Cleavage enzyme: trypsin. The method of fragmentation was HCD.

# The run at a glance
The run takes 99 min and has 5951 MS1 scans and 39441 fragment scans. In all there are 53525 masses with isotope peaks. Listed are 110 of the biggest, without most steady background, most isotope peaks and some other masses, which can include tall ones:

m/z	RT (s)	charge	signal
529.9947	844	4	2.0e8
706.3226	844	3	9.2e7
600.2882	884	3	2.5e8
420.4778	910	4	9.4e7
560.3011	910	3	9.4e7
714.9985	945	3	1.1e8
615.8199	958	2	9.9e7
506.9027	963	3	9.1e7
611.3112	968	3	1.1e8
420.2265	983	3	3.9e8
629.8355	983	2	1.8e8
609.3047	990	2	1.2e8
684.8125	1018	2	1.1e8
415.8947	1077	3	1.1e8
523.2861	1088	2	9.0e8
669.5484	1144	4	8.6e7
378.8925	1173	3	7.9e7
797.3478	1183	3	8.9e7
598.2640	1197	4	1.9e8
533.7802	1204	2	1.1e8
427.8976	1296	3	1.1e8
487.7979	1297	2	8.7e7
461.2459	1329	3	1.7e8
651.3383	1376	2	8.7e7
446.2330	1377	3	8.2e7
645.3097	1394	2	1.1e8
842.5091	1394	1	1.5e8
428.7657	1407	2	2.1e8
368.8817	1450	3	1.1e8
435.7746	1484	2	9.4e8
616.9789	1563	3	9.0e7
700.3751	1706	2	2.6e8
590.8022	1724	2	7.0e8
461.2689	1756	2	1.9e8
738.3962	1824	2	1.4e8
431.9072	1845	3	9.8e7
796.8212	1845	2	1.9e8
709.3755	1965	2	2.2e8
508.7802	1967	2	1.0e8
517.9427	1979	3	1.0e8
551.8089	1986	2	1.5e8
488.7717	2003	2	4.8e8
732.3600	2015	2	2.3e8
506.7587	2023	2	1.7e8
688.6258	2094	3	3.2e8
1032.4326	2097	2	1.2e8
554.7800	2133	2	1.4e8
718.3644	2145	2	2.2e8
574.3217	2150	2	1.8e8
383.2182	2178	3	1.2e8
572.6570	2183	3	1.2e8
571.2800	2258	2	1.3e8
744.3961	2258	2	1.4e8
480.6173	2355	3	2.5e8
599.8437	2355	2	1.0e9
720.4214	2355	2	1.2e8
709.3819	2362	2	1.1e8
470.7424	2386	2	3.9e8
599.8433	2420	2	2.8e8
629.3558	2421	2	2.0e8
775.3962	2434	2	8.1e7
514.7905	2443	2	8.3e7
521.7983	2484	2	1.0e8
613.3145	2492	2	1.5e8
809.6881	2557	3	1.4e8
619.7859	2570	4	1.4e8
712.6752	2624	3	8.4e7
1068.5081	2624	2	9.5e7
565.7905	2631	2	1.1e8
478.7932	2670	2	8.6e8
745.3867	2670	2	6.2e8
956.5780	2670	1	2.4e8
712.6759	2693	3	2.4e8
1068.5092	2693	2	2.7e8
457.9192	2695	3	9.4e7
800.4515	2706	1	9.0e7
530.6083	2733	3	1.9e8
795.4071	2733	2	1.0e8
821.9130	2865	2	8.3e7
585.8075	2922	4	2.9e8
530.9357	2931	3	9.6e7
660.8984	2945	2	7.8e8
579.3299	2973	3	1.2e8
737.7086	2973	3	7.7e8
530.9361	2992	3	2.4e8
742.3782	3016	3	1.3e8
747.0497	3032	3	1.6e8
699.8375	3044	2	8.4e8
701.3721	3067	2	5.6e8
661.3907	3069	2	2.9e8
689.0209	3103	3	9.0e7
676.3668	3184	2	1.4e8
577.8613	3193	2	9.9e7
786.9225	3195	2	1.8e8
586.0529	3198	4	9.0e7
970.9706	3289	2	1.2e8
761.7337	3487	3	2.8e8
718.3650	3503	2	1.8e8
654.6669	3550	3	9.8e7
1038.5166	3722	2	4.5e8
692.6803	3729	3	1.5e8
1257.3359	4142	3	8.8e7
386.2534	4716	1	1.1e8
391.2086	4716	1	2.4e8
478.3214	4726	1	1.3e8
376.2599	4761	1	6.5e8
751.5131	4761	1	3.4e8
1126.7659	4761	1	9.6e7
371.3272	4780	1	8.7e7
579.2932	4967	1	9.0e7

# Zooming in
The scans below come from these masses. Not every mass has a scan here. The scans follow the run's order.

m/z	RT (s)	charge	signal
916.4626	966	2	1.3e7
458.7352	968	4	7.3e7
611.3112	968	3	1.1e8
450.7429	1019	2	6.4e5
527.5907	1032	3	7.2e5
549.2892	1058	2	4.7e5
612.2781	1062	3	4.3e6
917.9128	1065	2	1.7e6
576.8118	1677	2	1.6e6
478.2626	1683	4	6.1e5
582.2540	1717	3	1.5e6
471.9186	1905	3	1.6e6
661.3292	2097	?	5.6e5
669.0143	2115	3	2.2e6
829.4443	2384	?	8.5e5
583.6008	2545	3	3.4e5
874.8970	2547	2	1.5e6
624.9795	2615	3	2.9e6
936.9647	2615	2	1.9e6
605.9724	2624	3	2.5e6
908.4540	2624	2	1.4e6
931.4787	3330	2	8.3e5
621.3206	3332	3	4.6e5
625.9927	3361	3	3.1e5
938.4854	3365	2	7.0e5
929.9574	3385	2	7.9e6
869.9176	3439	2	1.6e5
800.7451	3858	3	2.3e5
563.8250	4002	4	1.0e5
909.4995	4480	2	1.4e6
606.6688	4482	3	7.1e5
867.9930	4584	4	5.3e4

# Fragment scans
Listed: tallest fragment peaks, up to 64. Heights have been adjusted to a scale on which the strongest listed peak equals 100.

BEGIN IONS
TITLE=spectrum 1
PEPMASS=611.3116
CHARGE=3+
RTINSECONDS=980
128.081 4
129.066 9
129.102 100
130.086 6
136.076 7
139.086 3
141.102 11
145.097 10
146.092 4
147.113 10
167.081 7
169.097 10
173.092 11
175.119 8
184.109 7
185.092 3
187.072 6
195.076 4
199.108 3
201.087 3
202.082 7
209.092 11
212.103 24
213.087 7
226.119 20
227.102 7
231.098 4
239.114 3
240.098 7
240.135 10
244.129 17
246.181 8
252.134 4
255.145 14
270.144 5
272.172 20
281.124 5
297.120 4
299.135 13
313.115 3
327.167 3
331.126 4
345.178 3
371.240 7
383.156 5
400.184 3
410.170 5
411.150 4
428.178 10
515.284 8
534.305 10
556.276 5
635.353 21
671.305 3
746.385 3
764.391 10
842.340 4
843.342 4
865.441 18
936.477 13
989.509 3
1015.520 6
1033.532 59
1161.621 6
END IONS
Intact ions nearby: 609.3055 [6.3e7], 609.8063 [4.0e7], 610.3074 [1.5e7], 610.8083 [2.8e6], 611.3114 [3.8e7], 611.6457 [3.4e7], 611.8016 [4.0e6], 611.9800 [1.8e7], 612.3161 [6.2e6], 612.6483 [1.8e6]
Likeliest peptide: KDPNSEKPATETYVPR
ID confidence: near certain, 99%
Lower-ranked matches: none
Peak annotations: imm(Y) = 136.08; y1 = 175.12; b2-H2O = 226.12; b2-NH3 = 227.10; b2 = 244.13; PAT-H2O internal = 252.13; y2-NH3 = 255.15; PAT internal = 270.14; y2 = 272.17; PNS-H2O internal = 281.12; PNS internal = 299.14; NSE-H2O internal = 313.12; SEK-H2O internal = 327.17; NSE internal = 331.13; SEK internal = 345.18; y3 = 371.24; PNSE internal = 428.18; y4 = 534.31; PNSEK internal = 556.28; y5 = 635.35; b6 = 671.31; y6 = 764.39; y7 = 865.44; y8 = 936.48; y9-H2O = 1015.52; y9 = 1033.53; y10 = 1161.62

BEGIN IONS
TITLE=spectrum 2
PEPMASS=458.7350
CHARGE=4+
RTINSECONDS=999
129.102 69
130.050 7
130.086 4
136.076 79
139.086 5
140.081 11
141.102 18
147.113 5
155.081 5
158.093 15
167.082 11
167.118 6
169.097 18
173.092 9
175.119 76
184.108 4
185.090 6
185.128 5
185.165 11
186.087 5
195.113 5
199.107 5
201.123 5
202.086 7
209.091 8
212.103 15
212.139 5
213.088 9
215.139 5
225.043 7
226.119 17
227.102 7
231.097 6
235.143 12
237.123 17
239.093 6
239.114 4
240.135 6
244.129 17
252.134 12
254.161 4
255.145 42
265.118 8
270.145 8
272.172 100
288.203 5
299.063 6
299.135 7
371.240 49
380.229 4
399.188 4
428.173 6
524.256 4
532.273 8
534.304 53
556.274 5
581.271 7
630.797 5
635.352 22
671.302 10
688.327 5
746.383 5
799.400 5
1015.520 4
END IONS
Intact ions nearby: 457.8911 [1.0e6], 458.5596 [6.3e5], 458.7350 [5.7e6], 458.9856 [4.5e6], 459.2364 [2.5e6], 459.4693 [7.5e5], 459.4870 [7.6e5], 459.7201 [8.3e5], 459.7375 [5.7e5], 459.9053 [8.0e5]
The same neutral mass as scan 1, at another charge and at about the same time. Shared peaks include scan 1's b2, b6, y1, y2, y3, y4 and y5.
Likeliest peptide: KDPNSEKPATETYVPR
ID confidence: near certain, 99%
Lower-ranked matches: none
Peak annotations: imm(Y) = 136.08; PA-CO internal = 141.10; AT-H2O internal = 155.08; y1-NH3 = 158.09; PA internal = 169.10; AT internal = 173.09; y1 = 175.12; PN-CO internal = 184.11; DP-CO internal = 185.09; PN internal = 212.10; DP internal = 213.09; b2-H2O = 226.12; b2-NH3 = 227.10; TE internal = 231.10; TY-CO internal = 237.12; b2 = 244.13; PAT-H2O internal = 252.13; y2-H2O = 254.16; y2-NH3 = 255.15; TY internal = 265.12; PAT internal = 270.15; y2 = 272.17; PNS internal = 299.14; y3 = 371.24; PATE internal = 399.19; y4 = 534.30; PNSEK internal = 556.27; y5 = 635.35; b6 = 671.30; b7 = 799.40; y9-H2O = 1015.52

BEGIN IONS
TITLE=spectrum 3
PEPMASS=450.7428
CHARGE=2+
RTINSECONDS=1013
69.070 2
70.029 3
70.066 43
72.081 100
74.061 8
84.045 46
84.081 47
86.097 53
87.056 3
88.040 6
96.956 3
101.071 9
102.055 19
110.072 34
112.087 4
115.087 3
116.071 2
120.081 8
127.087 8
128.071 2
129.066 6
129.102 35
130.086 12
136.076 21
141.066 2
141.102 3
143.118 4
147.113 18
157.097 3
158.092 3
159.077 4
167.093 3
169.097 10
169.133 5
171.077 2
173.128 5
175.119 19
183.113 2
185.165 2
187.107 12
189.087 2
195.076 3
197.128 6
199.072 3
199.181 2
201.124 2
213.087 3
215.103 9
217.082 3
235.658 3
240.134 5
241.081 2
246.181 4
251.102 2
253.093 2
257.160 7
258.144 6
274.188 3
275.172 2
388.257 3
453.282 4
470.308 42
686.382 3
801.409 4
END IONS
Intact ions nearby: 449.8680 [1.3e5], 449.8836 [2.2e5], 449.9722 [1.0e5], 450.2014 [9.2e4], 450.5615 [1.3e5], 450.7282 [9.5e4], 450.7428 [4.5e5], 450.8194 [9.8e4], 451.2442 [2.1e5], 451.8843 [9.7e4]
Likeliest peptide: VDTDPVVR
ID confidence: near certain, 98%
Lower-ranked matches: none
Peak annotations: imm(P) = 70.07; imm(V) = 72.08; imm(T) = 74.06; imm(D) = 88.04; imm(R-NH3) = 112.09; y1-NH3 = 158.09; y1 = 175.12; a2 = 187.11; b2 = 215.10; y4^2+ = 235.66; y2-NH3 = 257.16; y2 = 274.19; y4-NH3 = 453.28; y4 = 470.31; y6 = 686.38; y7 = 801.41

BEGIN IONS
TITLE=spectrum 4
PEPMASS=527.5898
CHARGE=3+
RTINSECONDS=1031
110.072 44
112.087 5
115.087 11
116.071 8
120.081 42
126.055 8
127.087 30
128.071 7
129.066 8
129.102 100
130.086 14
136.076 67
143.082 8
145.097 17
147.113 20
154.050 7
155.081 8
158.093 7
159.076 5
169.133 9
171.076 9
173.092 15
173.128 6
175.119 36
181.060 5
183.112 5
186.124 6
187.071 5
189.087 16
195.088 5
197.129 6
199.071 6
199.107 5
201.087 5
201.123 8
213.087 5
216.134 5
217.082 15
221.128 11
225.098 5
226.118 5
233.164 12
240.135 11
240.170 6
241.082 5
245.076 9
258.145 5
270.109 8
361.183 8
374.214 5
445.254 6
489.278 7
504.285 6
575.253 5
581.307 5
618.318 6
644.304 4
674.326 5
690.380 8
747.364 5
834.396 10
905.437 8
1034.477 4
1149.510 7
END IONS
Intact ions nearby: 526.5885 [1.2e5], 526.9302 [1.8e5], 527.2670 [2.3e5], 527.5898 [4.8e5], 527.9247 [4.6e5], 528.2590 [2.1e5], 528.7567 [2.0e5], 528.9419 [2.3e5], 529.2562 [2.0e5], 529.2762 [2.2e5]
Likeliest peptide: IFK[Carbamyl]DEASEEKGER
ID confidence: toss-up, 60%
Lower-ranked matches: [Carbamyl]-IFKDEASEEKGER [long shot, 30%]
Peak annotations under the best match: imm(R-NH3) = 112.09; imm(F) = 120.08; y1-NH3 = 158.09; y1 = 175.12; a2 = 233.16; y3 = 361.18; y4 = 489.28; y10^2+ = 575.25; y5 = 618.32; b6 = 747.36; b7 = 834.40; y8 = 905.44; y9 = 1034.48; y10 = 1149.51

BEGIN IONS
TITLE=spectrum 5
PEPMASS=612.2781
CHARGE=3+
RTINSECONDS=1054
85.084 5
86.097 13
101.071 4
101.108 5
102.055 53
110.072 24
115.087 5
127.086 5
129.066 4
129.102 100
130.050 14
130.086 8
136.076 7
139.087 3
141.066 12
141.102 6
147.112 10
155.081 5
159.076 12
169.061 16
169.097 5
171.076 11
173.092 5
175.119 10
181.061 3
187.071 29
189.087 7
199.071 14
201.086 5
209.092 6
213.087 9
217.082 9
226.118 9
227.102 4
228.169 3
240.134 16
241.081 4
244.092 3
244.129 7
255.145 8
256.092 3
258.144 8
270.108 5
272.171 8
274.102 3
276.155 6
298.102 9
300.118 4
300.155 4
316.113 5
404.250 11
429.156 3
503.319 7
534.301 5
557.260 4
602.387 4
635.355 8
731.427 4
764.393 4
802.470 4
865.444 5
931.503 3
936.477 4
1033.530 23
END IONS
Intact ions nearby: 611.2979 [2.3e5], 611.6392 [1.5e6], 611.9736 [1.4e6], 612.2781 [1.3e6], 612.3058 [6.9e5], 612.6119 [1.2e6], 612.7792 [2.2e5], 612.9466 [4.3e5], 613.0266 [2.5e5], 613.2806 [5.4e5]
Likeliest peptide: EGESEGEGEEAEVVKEK
ID confidence: near certain, 99%
Lower-ranked matches: none
Peak annotations: imm(K) = 101.11; a1 = 102.06; y1-H2O = 129.10; y1-NH3 = 130.09; y1 = 147.11; a2 = 159.08; b2-H2O = 169.06; b2 = 187.07; GEG internal = 244.09; GES-H2O internal = 256.09; y2-H2O = 258.14; GES internal = 274.10; y2 = 276.16; b3-H2O = 298.10; AEV internal = 300.16; b3 = 316.11; y3 = 404.25; y4 = 503.32; y5 = 602.39; y6 = 731.43; y7 = 802.47; y8 = 931.50

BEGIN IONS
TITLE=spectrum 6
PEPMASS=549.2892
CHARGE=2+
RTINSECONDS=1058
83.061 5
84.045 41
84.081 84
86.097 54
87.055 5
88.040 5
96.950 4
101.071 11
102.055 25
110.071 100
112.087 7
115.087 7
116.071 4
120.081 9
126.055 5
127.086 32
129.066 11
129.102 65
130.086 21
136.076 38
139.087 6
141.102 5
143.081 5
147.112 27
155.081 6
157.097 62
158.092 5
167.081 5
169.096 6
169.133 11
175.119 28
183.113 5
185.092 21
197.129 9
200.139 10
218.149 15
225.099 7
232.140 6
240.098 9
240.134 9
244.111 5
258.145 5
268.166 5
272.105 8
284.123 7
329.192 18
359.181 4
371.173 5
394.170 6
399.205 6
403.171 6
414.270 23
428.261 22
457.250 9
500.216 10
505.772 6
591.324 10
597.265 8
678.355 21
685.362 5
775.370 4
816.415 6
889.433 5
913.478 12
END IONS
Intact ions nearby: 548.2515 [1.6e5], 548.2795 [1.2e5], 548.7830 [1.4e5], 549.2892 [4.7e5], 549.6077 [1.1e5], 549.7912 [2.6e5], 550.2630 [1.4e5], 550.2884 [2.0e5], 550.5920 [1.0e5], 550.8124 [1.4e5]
Likeliest peptide: SPPC[Propionamide]VEPVAK
ID confidence: likely, 70%
Lower-ranked matches: none
Peak annotations: imm(E-H2O) = 84.05; imm(K-NH3) = 84.08; imm(E) = 102.06; y1-H2O = 129.10; y1-NH3 = 130.09; y1 = 147.11; a2 = 157.10; b2-H2O = 167.08; b2 = 185.09; y2-H2O = 200.14; y2 = 218.15; PVA internal = 268.17; PC[Propionamide]V internal = 371.17; y4 = 414.27; PC[Propionamide]VE internal = 500.22; y9^2+ = 505.77; PPC[Propionamide]VE internal = 597.27; y8 = 913.48

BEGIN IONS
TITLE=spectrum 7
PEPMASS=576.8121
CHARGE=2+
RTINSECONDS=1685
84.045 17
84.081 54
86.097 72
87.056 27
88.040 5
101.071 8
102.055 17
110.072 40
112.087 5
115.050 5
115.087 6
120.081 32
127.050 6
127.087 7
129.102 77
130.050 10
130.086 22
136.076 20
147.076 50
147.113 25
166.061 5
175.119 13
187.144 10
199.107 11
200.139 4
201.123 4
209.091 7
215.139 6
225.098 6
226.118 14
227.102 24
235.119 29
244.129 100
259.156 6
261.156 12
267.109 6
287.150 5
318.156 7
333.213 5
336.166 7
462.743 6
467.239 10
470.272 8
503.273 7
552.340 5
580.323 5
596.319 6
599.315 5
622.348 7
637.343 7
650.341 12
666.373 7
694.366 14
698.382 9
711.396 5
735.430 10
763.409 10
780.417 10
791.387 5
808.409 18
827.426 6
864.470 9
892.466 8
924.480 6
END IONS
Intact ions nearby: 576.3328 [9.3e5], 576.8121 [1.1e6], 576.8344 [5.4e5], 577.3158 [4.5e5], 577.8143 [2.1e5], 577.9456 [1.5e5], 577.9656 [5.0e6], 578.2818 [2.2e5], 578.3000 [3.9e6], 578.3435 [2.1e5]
Likeliest peptide: RFQAFLENK
ID confidence: near certain, 98%
Lower-ranked matches: none
Peak annotations: imm(E-H2O) = 84.05; imm(K-NH3) = 84.08; imm(L/I) = 86.10; imm(N) = 87.06; imm(Q) = 101.07; imm(E) = 102.06; imm(R-NH3) = 112.09; imm(F) = 120.08; y1-H2O = 129.10; y1-NH3 = 130.09; y1 = 147.11; y2-NH3 = 244.13; y2 = 261.16; b2-NH3 = 287.15; b4 = 503.27; a5 = 622.35; b5 = 650.34; a7 = 864.47; b7 = 892.47

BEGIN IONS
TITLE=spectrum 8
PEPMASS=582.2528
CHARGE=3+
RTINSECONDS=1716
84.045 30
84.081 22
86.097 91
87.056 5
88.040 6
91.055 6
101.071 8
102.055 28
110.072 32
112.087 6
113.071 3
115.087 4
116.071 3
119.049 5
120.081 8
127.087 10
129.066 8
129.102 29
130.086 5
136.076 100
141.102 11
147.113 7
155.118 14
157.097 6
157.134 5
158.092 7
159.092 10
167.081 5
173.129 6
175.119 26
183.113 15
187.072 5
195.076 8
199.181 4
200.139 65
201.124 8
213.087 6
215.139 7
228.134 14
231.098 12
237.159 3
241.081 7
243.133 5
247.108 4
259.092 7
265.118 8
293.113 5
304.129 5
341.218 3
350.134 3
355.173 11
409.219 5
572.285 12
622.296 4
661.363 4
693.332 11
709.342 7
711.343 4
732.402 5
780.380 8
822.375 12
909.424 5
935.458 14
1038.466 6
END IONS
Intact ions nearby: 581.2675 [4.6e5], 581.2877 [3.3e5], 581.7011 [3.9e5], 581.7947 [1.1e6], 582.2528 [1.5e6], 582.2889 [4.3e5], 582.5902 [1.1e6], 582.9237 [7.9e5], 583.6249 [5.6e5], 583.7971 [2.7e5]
Likeliest peptide: EEYEGVEEAHYAYR
ID confidence: near certain, 99%
Lower-ranked matches: none
Peak annotations: imm(E-H2O) = 84.05; a1 = 102.06; imm(H) = 110.07; imm(R-NH3) = 112.09; imm(Y) = 136.08; y1-NH3 = 158.09; y1 = 175.12; a2 = 231.10; b2-H2O = 241.08; b2 = 259.09; YEG internal = 350.13; y5^2+ = 355.17; y3 = 409.22; y4 = 572.29; y5 = 709.34; y6 = 780.38; y7 = 909.42; y8 = 1038.47

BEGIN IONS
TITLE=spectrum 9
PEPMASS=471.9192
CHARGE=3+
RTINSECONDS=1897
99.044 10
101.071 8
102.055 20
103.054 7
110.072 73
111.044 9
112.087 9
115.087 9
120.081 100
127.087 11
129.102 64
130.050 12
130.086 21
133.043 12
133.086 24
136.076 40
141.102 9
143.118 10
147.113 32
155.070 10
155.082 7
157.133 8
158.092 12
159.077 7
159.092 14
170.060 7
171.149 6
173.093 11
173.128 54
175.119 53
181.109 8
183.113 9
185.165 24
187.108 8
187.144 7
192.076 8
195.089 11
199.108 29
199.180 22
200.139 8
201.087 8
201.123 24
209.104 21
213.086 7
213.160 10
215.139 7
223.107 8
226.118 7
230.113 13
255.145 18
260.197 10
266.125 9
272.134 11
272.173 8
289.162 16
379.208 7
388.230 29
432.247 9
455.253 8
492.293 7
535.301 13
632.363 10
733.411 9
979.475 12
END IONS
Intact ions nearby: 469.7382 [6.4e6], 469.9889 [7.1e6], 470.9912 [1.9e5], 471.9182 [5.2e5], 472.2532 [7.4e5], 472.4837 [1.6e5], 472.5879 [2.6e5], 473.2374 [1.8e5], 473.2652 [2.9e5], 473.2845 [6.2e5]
Likeliest peptide: IIAHGINC[Carbamidomethyl]FVNR
ID confidence: near certain, 99%
Lower-ranked matches: none
Peak annotations: imm(H) = 110.07; imm(R-NH3) = 112.09; imm(F) = 120.08; imm(C(cam)) = 133.04; y1-NH3 = 158.09; y1 = 175.12; a2 = 199.18; AHG internal = 266.13; y2-NH3 = 272.13; y2 = 289.16; IAHG internal = 379.21; y3 = 388.23; b5 = 492.29; y4 = 535.30; y8 = 979.48

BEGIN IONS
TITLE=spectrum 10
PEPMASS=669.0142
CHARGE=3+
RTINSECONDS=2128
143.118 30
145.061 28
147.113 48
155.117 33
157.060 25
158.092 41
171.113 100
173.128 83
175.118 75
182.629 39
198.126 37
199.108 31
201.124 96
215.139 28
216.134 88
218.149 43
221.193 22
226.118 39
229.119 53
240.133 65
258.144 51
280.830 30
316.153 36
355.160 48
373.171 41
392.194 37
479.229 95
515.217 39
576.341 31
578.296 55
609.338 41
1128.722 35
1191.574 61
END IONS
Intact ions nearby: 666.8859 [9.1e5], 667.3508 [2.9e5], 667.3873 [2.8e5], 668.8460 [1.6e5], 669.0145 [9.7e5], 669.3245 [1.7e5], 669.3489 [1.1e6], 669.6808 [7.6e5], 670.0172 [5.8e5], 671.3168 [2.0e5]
Likeliest peptide: LGSLDLSKPTSNDVVSC[Propionamide]AK
ID confidence: toss-up, 40%
Lower-ranked matches: none
Peak annotations: a2 = 143.12; GS internal = 145.06; y1 = 147.11; b2 = 171.11; SK-H2O internal = 198.13; PT internal = 199.11; y2-NH3 = 201.12; SK internal = 216.13; y2 = 218.15; LD internal = 229.12; b3-H2O = 240.13; b3 = 258.14; SLD internal = 316.15; GSLD internal = 373.17; y3 = 392.19; y4 = 479.23; y5 = 578.30; y11 = 1191.57

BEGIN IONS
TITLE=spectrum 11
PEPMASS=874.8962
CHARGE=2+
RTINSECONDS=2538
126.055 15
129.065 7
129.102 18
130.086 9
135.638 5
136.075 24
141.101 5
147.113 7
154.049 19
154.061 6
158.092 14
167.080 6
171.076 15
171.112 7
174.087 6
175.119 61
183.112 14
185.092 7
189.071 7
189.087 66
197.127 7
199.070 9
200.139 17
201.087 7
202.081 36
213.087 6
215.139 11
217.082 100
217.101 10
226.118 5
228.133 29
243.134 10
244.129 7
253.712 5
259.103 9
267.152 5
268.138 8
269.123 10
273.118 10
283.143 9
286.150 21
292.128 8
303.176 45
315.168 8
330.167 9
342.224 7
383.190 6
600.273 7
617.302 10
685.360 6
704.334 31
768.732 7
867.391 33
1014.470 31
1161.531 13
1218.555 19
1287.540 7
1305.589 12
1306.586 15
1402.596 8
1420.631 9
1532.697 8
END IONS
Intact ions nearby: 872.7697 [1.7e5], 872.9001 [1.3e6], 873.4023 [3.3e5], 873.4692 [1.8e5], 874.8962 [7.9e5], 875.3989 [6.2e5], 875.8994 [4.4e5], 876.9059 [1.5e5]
Likeliest peptide: SEINSGFFYSNAEQR
ID confidence: near certain, 99%
Lower-ranked matches: none
Peak annotations: imm(Y) = 136.08; y1-NH3 = 158.09; NS-CO internal = 174.09; y1 = 175.12; a2 = 189.09; b2-H2O = 199.07; IN-CO internal = 200.14; AE internal = 201.09; NS internal = 202.08; EI-CO internal = 215.14; b2 = 217.08; IN internal = 228.13; EI internal = 243.13; NSG internal = 259.10; SNA internal = 273.12; y2-NH3 = 286.15; SGF internal = 292.13; y2 = 303.18; INS internal = 315.17; b3 = 330.17; y5-NH3 = 600.27; y5 = 617.30; y6 = 704.33; y7 = 867.39; y8 = 1014.47; y9 = 1161.53; y10 = 1218.56; y11 = 1305.59; y11 iso1 = 1306.59; y12-NH3 = 1402.60; y13 = 1532.70

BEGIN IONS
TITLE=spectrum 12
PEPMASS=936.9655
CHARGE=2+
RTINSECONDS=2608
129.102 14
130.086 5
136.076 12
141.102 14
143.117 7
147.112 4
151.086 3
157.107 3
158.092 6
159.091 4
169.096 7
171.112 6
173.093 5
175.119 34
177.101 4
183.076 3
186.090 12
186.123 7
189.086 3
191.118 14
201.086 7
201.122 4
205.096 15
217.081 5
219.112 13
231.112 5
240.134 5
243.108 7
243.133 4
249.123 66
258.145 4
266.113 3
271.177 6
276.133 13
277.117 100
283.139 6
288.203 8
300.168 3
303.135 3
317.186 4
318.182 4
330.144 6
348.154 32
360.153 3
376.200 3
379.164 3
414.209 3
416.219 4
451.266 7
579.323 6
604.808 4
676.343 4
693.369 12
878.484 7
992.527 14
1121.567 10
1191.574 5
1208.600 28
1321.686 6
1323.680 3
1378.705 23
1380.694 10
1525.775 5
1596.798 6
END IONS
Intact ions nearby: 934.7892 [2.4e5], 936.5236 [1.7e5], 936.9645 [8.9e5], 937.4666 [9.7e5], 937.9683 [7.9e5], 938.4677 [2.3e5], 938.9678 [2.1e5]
Likeliest peptide: FEAFGLSENK[Carbamidomethyl]NQYLR
ID confidence: very likely, 90%
Lower-ranked matches: none
Peak annotations: imm(Y) = 136.08; GL-CO internal = 143.12; y1-H2O = 157.11; y1-NH3 = 158.09; GL internal = 171.11; EA-CO internal = 173.09; y1 = 175.12; FG-CO internal = 177.10; EA-H2O internal = 183.08; SE-CO internal = 189.09; AF-CO internal = 191.12; EA internal = 201.09; LS internal = 201.12; FG internal = 205.10; SE internal = 217.08; AF internal = 219.11; GLS-H2O internal = 240.13; NQ internal = 243.11; a2 = 249.12; GLS internal = 258.15; y2-NH3 = 271.18; AFG internal = 276.13; b2 = 277.12; y2 = 288.20; NK[Carbamidomethyl] internal = 300.17; FGL internal = 318.18; b3-H2O = 330.14; b3 = 348.15; NK[Carbamidomethyl]N internal = 414.21; y3 = 451.27; y4 = 579.32; y9^2+ = 604.81; y5-NH3 = 676.34; y5 = 693.37; y6 = 878.48; y7 = 992.53; y8 = 1121.57; y9-NH3 = 1191.57; y9 = 1208.60; y10 = 1321.69; y11 = 1378.71; y12 = 1525.78; y13 = 1596.80

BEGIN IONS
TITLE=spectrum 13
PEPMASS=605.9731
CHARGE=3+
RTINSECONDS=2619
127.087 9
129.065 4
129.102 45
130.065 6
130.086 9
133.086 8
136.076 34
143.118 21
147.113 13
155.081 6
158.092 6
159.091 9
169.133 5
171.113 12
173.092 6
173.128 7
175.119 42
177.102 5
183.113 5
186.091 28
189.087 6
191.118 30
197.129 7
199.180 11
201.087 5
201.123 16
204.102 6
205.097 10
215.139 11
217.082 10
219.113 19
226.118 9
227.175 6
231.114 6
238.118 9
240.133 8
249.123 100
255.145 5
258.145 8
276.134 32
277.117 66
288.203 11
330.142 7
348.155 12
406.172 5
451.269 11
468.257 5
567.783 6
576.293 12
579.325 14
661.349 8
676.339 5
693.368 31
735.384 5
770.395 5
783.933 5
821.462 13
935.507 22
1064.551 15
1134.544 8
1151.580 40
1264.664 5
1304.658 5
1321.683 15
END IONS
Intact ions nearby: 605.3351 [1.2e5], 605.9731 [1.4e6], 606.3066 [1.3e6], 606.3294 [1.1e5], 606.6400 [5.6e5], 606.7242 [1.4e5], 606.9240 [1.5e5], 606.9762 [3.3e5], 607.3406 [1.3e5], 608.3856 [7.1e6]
Relative to scan 12, the neutral mass is about 57.02 Da lighter. Recurring here: that scan's b2, b3, y1, y2, y3, y4 and y5. Shifted by that mass, divided by the ion's charge: that scan's y6 to 821.46, y7 to 935.51, y8 to 1064.55, y9 to 1151.58, y9^2+ to 576.29.
Likeliest peptide: FEAFGLSENKNQYLR
ID confidence: near certain, 99%
Lower-ranked matches: none
Peak annotations: imm(Y) = 136.08; GL-CO internal = 143.12; y1-NH3 = 158.09; GL internal = 171.11; EA-CO internal = 173.09; LS-CO internal = 173.13; y1 = 175.12; FG-CO internal = 177.10; LS-H2O internal = 183.11; SE-CO internal = 189.09; AF-CO internal = 191.12; EA internal = 201.09; LS internal = 201.12; FG internal = 205.10; SE internal = 217.08; AF internal = 219.11; GLS-H2O internal = 240.13; a2 = 249.12; GLS internal = 258.15; AFG internal = 276.13; b2 = 277.12; y2 = 288.20; b3-H2O = 330.14; b3 = 348.16; NQY internal = 406.17; y3 = 451.27; y7^2+ = 468.26; y9-NH3^2+ = 567.78; y9^2+ = 576.29; y4 = 579.33; y11^2+ = 661.35; y5-NH3 = 676.34; y5 = 693.37; y13^2+ = 770.40; y6 = 821.46; y7 = 935.51; y8 = 1064.55; y9-NH3 = 1134.54; y9 = 1151.58; y10 = 1264.66; y11-NH3 = 1304.66; y11 = 1321.68

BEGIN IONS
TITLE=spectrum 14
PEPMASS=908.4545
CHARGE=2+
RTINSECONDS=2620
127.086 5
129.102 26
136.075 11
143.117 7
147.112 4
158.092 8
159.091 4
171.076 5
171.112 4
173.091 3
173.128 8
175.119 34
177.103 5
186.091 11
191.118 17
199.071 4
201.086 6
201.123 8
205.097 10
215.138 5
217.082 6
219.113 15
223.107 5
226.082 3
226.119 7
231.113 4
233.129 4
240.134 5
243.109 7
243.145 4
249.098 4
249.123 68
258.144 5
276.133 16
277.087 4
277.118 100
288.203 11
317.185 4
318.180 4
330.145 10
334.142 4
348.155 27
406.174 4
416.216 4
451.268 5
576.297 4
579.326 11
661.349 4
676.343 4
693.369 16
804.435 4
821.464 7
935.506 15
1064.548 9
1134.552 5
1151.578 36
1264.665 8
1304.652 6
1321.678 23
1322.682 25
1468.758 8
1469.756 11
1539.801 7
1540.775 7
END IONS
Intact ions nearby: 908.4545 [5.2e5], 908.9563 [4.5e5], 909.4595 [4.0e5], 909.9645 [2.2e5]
Same neutral mass as scan 13, at another charge and at about the same time. Shared peaks include scan 13's y6, y7, y8, y9, y9^2+, y10, y11 and y11^2+.
Likeliest peptide: FEAFGLSENKNQYLR
ID confidence: near certain, 99%
Lower-ranked matches: none
Peak annotations: imm(Y) = 136.08; GL-CO internal = 143.12; y1-NH3 = 158.09; GL internal = 171.11; EA-CO internal = 173.09; LS-CO internal = 173.13; y1 = 175.12; FG-CO internal = 177.10; AF-CO internal = 191.12; SE-H2O internal = 199.07; EA internal = 201.09; LS internal = 201.12; FG internal = 205.10; SE internal = 217.08; AF internal = 219.11; GLS-H2O internal = 240.13; NQ internal = 243.11; NK internal = 243.15; a2 = 249.12; GLS internal = 258.14; AFG internal = 276.13; b2 = 277.12; y2 = 288.20; FGL internal = 318.18; b3-H2O = 330.15; b3 = 348.16; NQY internal = 406.17; y3 = 451.27; y9^2+ = 576.30; y4 = 579.33; y11^2+ = 661.35; y5-NH3 = 676.34; y5 = 693.37; y6-NH3 = 804.44; y6 = 821.46; y7 = 935.51; y8 = 1064.55; y9-NH3 = 1134.55; y9 = 1151.58; y10 = 1264.67; y11-NH3 = 1304.65; y11 = 1321.68; y11 iso1 = 1322.68; y12 = 1468.76; y12 iso1 = 1469.76; y13 = 1539.80

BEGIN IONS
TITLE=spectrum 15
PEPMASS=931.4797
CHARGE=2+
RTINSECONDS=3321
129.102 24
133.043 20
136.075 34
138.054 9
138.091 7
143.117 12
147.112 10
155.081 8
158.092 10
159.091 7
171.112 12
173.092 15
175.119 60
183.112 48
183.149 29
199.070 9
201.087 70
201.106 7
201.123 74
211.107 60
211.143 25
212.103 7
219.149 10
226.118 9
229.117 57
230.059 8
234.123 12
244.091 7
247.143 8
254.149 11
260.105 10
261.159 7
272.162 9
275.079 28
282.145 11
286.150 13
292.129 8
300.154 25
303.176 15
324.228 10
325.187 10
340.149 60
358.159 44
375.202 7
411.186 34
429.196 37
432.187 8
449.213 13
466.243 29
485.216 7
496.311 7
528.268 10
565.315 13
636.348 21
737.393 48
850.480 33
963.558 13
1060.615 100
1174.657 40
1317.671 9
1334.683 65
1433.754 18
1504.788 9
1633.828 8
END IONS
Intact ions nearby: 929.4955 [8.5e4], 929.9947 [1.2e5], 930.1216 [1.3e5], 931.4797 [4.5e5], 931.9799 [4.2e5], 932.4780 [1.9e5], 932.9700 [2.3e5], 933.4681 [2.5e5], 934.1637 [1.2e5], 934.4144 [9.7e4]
Likeliest peptide: EVEAVC[Carbamidomethyl]NPIITAVYQR
ID confidence: near certain, 99%
Lower-ranked matches: none
Peak annotations: imm(C(cam)) = 133.04; imm(Y) = 136.08; AV-CO internal = 143.12; TA-H2O internal = 155.08; y1-NH3 = 158.09; AV internal = 171.11; TA internal = 173.09; y1 = 175.12; PI-CO internal = 183.15; EA internal = 201.09; a2 = 201.12; b2-H2O = 211.11; PI internal = 211.14; NP internal = 212.10; b2 = 229.12; TAV-H2O internal = 254.15; VC[Carbamidomethyl] internal = 260.11; TAV internal = 272.16; C[Carbamidomethyl]N internal = 275.08; VEA-H2O internal = 282.15; y2-NH3 = 286.15; YQ internal = 292.13; VEA internal = 300.15; y2 = 303.18; PII internal = 324.23; NPI internal = 325.19; b3-H2O = 340.15; b3 = 358.16; b4-H2O = 411.19; b4 = 429.20; y3-NH3 = 449.21; y3 = 466.24; C[Carbamidomethyl]NPI internal = 485.22; PIITA internal = 496.31; b5 = 528.27; y4 = 565.32; y5 = 636.35; y6 = 737.39; y7 = 850.48; y8 = 963.56; y9 = 1060.62; y10 = 1174.66; y11-NH3 = 1317.67; y11 = 1334.68; y12 = 1433.75; y13 = 1504.79; y14 = 1633.83

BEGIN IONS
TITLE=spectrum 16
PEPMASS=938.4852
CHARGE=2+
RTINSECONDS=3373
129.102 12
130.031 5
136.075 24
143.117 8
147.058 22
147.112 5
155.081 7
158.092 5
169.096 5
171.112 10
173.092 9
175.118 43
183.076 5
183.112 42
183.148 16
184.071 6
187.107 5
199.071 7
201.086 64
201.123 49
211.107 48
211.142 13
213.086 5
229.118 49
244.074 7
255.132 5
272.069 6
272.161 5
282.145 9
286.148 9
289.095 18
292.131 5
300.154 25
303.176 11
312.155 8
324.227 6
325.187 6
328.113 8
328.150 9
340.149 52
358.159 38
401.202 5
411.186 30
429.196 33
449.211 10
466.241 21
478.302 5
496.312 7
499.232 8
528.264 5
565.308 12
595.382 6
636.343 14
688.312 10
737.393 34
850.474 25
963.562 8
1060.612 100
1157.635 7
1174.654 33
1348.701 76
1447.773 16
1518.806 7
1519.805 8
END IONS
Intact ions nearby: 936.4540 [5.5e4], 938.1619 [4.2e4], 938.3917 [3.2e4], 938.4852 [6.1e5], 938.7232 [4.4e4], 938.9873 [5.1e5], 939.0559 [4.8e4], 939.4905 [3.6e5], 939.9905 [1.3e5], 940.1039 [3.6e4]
Compared with scan 15, this peptide measures about 14.01 Da heavier. Shared peaks include that scan's y3, y4, y5, y6, y7, y8, y9 and y10. Shifted by that mass: scan 15's y11 to 1348.70, y12 to 1447.77, y13 to 1518.81.
Likeliest peptide: EVEAVC[Propionamide]NPIITAVYQR
ID confidence: very likely, 90%
Lower-ranked matches: none
Peak annotations: imm(Y) = 136.08; AV-CO internal = 143.12; TA-H2O internal = 155.08; y1-NH3 = 158.09; AV internal = 171.11; TA internal = 173.09; y1 = 175.12; EA-H2O internal = 183.08; PI-CO internal = 183.15; EA internal = 201.09; a2 = 201.12; b2-H2O = 211.11; PI internal = 211.14; b2 = 229.12; TAV internal = 272.16; VEA-H2O internal = 282.15; y2-NH3 = 286.15; C[Propionamide]N internal = 289.10; YQ internal = 292.13; VEA internal = 300.15; y2 = 303.18; PII internal = 324.23; NPI internal = 325.19; b3-H2O = 340.15; b3 = 358.16; a4 = 401.20; b4-H2O = 411.19; b4 = 429.20; y3-NH3 = 449.21; y3 = 466.24; PIITA internal = 496.31; C[Propionamide]NPI internal = 499.23; b5 = 528.26; y4 = 565.31; PIITAV internal = 595.38; y5 = 636.34; y6 = 737.39; y7 = 850.47; y8 = 963.56; y9 = 1060.61; y10-NH3 = 1157.64; y10 = 1174.65; y11 = 1348.70; y12 = 1447.77; y13 = 1518.81; y13 iso1 = 1519.81

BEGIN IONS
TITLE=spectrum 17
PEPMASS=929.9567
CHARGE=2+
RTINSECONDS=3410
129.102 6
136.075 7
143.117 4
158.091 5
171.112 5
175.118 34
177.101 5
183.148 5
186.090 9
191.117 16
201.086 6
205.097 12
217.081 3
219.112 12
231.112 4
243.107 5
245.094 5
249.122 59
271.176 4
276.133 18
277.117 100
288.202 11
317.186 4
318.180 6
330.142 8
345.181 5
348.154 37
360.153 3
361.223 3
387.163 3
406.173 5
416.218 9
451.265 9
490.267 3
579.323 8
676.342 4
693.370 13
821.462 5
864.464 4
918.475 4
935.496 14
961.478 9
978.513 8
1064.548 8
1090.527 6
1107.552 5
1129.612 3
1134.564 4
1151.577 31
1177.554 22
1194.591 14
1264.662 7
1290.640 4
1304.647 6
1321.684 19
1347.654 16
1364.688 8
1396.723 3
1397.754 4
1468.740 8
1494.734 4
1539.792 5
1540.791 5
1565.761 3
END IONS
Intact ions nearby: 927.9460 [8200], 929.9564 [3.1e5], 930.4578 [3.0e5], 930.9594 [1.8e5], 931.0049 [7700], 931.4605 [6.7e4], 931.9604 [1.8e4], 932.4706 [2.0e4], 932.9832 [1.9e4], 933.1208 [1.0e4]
Relative to scan 12, this peptide measures about 14.02 Da lighter. The peaks in common include scan 12's b2, b3, y1, y2, y3, y4 and y5. Shifted by that mass: scan 12's y6 to 864.46, y7 to 978.51, y8 to 1107.55, y9 to 1194.59, y11 to 1364.69.
Likeliest peptide: FEAFGLSENK[Carbamyl]NQYLR
ID confidence: likely, 80%
Lower-ranked matches: none
Peak annotations: imm(Y) = 136.08; GL-CO internal = 143.12; y1-NH3 = 158.09; GL internal = 171.11; y1 = 175.12; FG-CO internal = 177.10; AF-CO internal = 191.12; EA internal = 201.09; FG internal = 205.10; SE internal = 217.08; AF internal = 219.11; NQ internal = 243.11; a2 = 249.12; y2-NH3 = 271.18; AFG internal = 276.13; b2 = 277.12; y2 = 288.20; FGL internal = 318.18; b3-H2O = 330.14; b3 = 348.15; NQY internal = 406.17; y3 = 451.27; y4 = 579.32; y5-NH3 = 676.34; y5 = 693.37; y6 = 864.46; y7-NH3 = 961.48; y7 = 978.51; y8-NH3 = 1090.53; y8 = 1107.55; y9-NH3 = 1177.55; y9 = 1194.59; y10-NH3 = 1290.64; y11-NH3 = 1347.65; y11 = 1364.69; y12-NH3 = 1494.73; y13-NH3 = 1565.76

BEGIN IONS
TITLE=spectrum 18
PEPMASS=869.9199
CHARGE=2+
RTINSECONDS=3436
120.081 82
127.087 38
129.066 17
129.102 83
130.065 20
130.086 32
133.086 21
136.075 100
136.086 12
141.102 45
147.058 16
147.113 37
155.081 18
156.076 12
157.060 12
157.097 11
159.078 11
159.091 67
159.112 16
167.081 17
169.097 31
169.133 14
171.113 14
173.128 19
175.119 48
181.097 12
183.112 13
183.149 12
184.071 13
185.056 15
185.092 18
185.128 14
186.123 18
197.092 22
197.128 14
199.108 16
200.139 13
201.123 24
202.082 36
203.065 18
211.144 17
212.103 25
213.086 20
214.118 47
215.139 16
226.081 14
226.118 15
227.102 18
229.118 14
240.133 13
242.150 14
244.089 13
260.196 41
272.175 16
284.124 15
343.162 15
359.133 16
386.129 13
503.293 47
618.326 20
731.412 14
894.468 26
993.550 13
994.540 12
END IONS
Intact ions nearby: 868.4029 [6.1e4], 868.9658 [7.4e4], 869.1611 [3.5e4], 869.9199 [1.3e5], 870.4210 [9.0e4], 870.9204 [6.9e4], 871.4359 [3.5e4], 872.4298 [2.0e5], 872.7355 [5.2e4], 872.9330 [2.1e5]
Likeliest peptide: VNSDSNEVYLDGWLK
ID confidence: near certain, 99%
Lower-ranked matches: none
Peak annotations: y1-H2O = 129.10; y1-NH3 = 130.09; imm(Y) = 136.08; y1 = 147.11; imm(W) = 159.09; a2 = 186.12; b2-NH3 = 197.09; b2 = 214.12; y2 = 260.20; b3-NH3 = 284.12; NEV internal = 343.16; DGW internal = 359.13; y4 = 503.29; y5 = 618.33; y6 = 731.41; y7 = 894.47; y8 = 993.55

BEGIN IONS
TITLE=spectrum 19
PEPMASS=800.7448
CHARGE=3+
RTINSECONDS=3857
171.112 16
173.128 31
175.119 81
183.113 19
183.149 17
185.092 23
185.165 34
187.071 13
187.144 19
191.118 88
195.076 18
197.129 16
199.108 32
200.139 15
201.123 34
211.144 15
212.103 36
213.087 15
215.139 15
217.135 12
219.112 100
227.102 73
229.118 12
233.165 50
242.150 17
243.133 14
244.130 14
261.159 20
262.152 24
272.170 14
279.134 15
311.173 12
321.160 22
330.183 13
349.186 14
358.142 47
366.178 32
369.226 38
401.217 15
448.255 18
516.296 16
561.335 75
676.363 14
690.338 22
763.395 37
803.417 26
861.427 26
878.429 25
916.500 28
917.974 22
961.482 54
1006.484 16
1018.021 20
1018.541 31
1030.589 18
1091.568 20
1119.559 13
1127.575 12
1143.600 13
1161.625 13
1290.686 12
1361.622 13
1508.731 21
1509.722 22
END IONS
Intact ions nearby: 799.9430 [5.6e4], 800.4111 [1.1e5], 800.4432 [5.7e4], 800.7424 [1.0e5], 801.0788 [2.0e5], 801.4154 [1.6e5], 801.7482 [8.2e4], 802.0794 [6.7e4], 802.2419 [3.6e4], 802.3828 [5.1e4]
Likeliest peptide: FAFLSLGRPEYLQDSDIVSSR
ID confidence: near certain, 99%
Lower-ranked matches: none
Peak annotations: LG internal = 171.11; LS-CO internal = 173.13; y1 = 175.12; LS-H2O internal = 183.11; a2 = 191.12; PE-CO internal = 199.11; LS internal = 201.12; b2 = 219.11; PE internal = 227.10; DI internal = 229.12; FL-CO internal = 233.17; LQ internal = 242.15; FL internal = 261.16; y2 = 262.15; y5-H2O^2+ = 272.17; y3 = 349.19; b3 = 366.18; y4 = 448.26; y5 = 561.34; y6 = 676.36; y7 = 763.40; y15^2+ = 861.43; y8 = 878.43; y16^2+ = 917.97; y17^2+ = 961.48; y9 = 1006.48; y18^2+ = 1018.02; y19^2+ = 1091.57; y10 = 1119.56; y13 = 1508.73; y13 iso1 = 1509.72

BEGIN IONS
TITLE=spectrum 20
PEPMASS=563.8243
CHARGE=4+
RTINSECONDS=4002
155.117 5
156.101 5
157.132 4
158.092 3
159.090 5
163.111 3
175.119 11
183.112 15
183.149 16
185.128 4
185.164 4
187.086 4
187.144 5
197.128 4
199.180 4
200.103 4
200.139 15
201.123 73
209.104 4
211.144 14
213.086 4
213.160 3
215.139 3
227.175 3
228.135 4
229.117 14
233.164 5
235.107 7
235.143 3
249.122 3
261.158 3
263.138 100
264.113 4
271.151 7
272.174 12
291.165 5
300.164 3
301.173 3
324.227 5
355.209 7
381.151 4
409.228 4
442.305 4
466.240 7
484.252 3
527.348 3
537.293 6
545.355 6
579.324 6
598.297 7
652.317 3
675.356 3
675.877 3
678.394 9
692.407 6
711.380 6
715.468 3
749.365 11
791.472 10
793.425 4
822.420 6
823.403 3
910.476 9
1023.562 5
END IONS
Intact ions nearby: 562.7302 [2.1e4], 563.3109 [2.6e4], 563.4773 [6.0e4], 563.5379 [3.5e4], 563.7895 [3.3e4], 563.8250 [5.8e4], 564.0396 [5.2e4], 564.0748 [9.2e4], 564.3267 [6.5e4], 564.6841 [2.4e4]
Likeliest peptide: DLVLSHGALLPLLAQLNEHAK
ID confidence: toss-up, 45%
Lower-ranked matches: DLVLSHGALIPLLAQLNEHAK [toss-up, 45%]
Peak annotations under the best match: y5^3+ = 200.10; y2-H2O = 200.14; a2 = 201.12; b2 = 229.12; LLP internal = 324.23; y3 = 355.21; NEH internal = 381.15; y4-H2O = 466.24; y4 = 484.25; y5 = 598.30; y6 = 711.38; b8 = 793.43; y8 = 910.48; y9 = 1023.56

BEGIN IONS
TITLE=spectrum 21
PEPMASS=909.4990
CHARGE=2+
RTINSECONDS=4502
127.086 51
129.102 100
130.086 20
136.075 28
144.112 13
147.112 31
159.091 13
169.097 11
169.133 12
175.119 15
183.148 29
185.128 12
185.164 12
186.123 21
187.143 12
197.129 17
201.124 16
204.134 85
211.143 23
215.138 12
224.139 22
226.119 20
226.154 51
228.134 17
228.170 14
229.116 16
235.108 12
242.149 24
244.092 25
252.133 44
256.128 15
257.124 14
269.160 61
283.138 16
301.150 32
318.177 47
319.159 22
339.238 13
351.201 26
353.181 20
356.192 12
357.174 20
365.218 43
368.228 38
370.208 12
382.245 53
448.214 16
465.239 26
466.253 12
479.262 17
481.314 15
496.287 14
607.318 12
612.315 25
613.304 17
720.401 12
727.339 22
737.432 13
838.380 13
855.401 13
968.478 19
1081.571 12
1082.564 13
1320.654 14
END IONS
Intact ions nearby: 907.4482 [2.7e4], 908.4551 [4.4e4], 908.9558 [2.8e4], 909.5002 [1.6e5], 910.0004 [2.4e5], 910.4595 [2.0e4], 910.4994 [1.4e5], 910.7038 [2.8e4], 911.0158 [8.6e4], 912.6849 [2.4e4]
Likeliest peptide: IPK[Carbamyl]VQQLLQDFFNGK
ID confidence: very likely, 85%
Lower-ranked matches: none
Peak annotations: y1-H2O = 129.10; y1-NH3 = 130.09; y1 = 147.11; a2 = 183.15; y2-H2O = 186.12; y2 = 204.13; b2 = 211.14; y3-NH3 = 301.15; y3 = 318.18; VQQ internal = 356.19; LQD internal = 357.17; b3-NH3 = 365.22; PK[Carbamyl]V internal = 368.23; QQL internal = 370.21; b3 = 382.25; y4-NH3 = 448.21; y4 = 465.24; b4 = 481.31; PK[Carbamyl]VQ internal = 496.29; y5 = 612.32; b6-NH3 = 720.40; y6 = 727.34; b6 = 737.43; y7-NH3 = 838.38; y7 = 855.40; y8 = 968.48; y9 = 1081.57; y11-NH3 = 1320.65

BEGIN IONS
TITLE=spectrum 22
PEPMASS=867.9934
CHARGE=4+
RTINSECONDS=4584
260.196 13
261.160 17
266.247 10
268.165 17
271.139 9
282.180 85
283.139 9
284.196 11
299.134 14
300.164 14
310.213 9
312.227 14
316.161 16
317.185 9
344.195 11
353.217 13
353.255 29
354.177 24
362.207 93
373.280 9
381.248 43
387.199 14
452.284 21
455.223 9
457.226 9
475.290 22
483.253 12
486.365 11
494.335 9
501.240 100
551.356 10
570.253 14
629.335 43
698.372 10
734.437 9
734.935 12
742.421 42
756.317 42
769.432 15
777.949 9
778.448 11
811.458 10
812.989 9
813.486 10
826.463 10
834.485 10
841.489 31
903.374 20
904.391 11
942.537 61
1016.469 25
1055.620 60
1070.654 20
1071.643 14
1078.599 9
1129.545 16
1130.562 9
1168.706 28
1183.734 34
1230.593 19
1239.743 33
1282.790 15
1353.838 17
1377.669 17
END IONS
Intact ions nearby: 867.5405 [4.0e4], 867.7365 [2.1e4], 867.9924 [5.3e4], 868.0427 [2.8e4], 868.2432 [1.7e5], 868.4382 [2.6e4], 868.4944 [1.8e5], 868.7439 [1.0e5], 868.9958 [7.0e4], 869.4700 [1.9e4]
Likeliest peptide: TIFLPQQTDADFILVVLSGK[Carbamyl]AILTVLKPNDR
ID confidence: very likely, 90%
Lower-ranked matches: none
Peak annotations: IF internal = 261.16; GK[Carbamyl]A internal = 300.16; LVV internal = 312.23; SGK[Carbamyl] internal = 316.16; b3-H2O = 344.20; PQQ internal = 354.18; b3 = 362.21; SGK[Carbamyl]A internal = 387.20; PQQT internal = 455.22; b4 = 475.29; y4 = 501.24; PQQTD internal = 570.25; y5 = 629.34; y13^2+ = 734.44; y13^2+ iso1 = 734.94; y6 = 742.42; y14-NH3^2+ = 769.43; y14^2+ = 777.95; y14^2+ iso1 = 778.45; y7 = 841.49; y8 = 942.54; y9 = 1055.62; y10 = 1168.71; b11 = 1230.59; y11 = 1239.74; b12 = 1377.67

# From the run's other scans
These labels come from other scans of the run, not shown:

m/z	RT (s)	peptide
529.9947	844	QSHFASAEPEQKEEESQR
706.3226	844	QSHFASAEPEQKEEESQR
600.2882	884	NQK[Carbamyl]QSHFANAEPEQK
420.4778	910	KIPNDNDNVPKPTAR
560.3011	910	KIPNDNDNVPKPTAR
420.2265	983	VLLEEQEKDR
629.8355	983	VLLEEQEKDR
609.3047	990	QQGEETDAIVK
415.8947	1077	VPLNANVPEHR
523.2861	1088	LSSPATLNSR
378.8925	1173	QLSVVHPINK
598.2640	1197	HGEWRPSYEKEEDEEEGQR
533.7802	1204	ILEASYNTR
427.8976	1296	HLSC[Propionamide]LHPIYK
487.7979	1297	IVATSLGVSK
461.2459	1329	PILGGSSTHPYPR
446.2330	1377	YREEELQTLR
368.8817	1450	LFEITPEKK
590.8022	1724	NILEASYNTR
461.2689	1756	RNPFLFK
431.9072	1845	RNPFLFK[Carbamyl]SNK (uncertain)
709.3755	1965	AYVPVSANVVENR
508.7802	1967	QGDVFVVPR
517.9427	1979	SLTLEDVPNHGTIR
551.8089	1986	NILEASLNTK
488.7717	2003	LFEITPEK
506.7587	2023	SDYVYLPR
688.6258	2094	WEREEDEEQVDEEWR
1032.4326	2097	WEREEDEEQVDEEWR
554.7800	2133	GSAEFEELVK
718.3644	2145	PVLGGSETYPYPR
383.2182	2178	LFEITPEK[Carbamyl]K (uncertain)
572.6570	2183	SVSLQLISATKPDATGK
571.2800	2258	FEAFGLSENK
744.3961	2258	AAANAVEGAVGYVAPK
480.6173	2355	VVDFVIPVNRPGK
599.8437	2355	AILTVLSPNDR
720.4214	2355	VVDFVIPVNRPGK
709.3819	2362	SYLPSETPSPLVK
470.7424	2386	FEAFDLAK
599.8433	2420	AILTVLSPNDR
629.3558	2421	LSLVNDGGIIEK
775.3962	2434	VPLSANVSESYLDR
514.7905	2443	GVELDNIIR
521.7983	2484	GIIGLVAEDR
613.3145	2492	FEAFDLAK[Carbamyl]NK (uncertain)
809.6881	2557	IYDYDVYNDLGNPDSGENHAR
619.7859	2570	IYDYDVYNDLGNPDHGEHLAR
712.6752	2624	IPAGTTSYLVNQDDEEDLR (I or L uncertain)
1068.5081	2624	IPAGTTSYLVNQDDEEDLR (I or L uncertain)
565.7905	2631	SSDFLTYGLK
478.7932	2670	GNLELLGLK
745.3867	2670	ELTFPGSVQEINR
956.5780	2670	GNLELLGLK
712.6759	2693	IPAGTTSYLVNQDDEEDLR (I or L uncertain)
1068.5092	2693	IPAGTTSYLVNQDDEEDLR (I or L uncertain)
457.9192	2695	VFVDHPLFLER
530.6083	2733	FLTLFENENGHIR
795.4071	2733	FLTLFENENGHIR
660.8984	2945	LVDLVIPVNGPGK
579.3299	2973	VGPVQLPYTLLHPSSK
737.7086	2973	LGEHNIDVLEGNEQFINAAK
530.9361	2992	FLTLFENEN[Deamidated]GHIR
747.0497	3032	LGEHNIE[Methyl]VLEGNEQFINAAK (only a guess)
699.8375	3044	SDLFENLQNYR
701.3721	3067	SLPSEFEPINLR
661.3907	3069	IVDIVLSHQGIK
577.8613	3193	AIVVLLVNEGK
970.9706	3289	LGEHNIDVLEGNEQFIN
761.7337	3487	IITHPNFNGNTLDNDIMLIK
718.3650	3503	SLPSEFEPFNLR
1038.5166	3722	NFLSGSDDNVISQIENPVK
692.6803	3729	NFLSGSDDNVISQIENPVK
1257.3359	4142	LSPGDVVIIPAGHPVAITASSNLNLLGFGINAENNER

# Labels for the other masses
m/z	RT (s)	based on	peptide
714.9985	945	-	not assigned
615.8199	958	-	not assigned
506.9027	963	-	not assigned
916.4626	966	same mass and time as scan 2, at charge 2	KDPNSEKPATETYVPR
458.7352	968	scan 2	KDPNSEKPATETYVPR
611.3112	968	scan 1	KDPNSEKPATETYVPR
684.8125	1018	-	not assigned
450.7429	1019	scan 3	VDTDPVVR
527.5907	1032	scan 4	IFK[Carbamyl]DEASEEKGER (site uncertain)
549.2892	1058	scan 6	SPPC[Propionamide]VEPVAK (uncertain)
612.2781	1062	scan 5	EGESEGEGEEAEVVKEK
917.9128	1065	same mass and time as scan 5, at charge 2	EGESEGEGEEAEVVKEK
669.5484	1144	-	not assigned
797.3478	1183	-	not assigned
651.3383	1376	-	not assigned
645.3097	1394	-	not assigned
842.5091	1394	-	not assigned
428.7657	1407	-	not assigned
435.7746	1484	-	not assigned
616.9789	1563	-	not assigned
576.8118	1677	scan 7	RFQAFLENK
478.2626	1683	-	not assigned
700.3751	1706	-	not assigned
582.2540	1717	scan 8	EEYEGVEEAHYAYR
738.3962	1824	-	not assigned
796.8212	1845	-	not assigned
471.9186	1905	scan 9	IIAHGINC[Carbamidomethyl]FVNR
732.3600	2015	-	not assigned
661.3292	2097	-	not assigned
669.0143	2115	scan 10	LGSLDLSKPTSNDVVSC[Propionamide]AK (only a guess)
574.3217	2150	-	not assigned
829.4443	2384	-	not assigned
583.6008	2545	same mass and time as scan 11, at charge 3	SEINSGFFYSNAEQR
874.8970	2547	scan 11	SEINSGFFYSNAEQR
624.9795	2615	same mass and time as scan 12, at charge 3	FEAFGLSENK[Carbamidomethyl]NQYLR
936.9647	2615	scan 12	FEAFGLSENK[Carbamidomethyl]NQYLR
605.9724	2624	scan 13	FEAFGLSENKNQYLR
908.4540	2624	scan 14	FEAFGLSENKNQYLR
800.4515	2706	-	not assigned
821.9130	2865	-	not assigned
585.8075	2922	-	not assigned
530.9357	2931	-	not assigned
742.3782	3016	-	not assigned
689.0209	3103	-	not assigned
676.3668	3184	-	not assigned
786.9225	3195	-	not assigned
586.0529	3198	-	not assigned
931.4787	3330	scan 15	EVEAVC[Carbamidomethyl]NPIITAVYQR
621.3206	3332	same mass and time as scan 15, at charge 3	EVEAVC[Carbamidomethyl]NPIITAVYQR
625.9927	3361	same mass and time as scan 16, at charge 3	EVEAVC[Propionamide]NPIITAVYQR
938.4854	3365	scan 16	EVEAVC[Propionamide]NPIITAVYQR
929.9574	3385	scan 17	FEAFGLSENK[Carbamyl]NQYLR (uncertain)
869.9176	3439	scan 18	VNSDSNEVYLDGWLK
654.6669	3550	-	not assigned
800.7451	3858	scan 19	FAFLSLGRPEYLQDSDIVSSR
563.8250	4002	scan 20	DLVLSHGALLPLLAQLNEHAK (I or L uncertain)
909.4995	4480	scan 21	IPK[Carbamyl]VQQLLQDFFNGK
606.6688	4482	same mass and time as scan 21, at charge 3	IPK[Carbamyl]VQQLLQDFFNGK
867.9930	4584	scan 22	TIFLPQQTDADFILVVLSGK[Carbamyl]AILTVLKPNDR
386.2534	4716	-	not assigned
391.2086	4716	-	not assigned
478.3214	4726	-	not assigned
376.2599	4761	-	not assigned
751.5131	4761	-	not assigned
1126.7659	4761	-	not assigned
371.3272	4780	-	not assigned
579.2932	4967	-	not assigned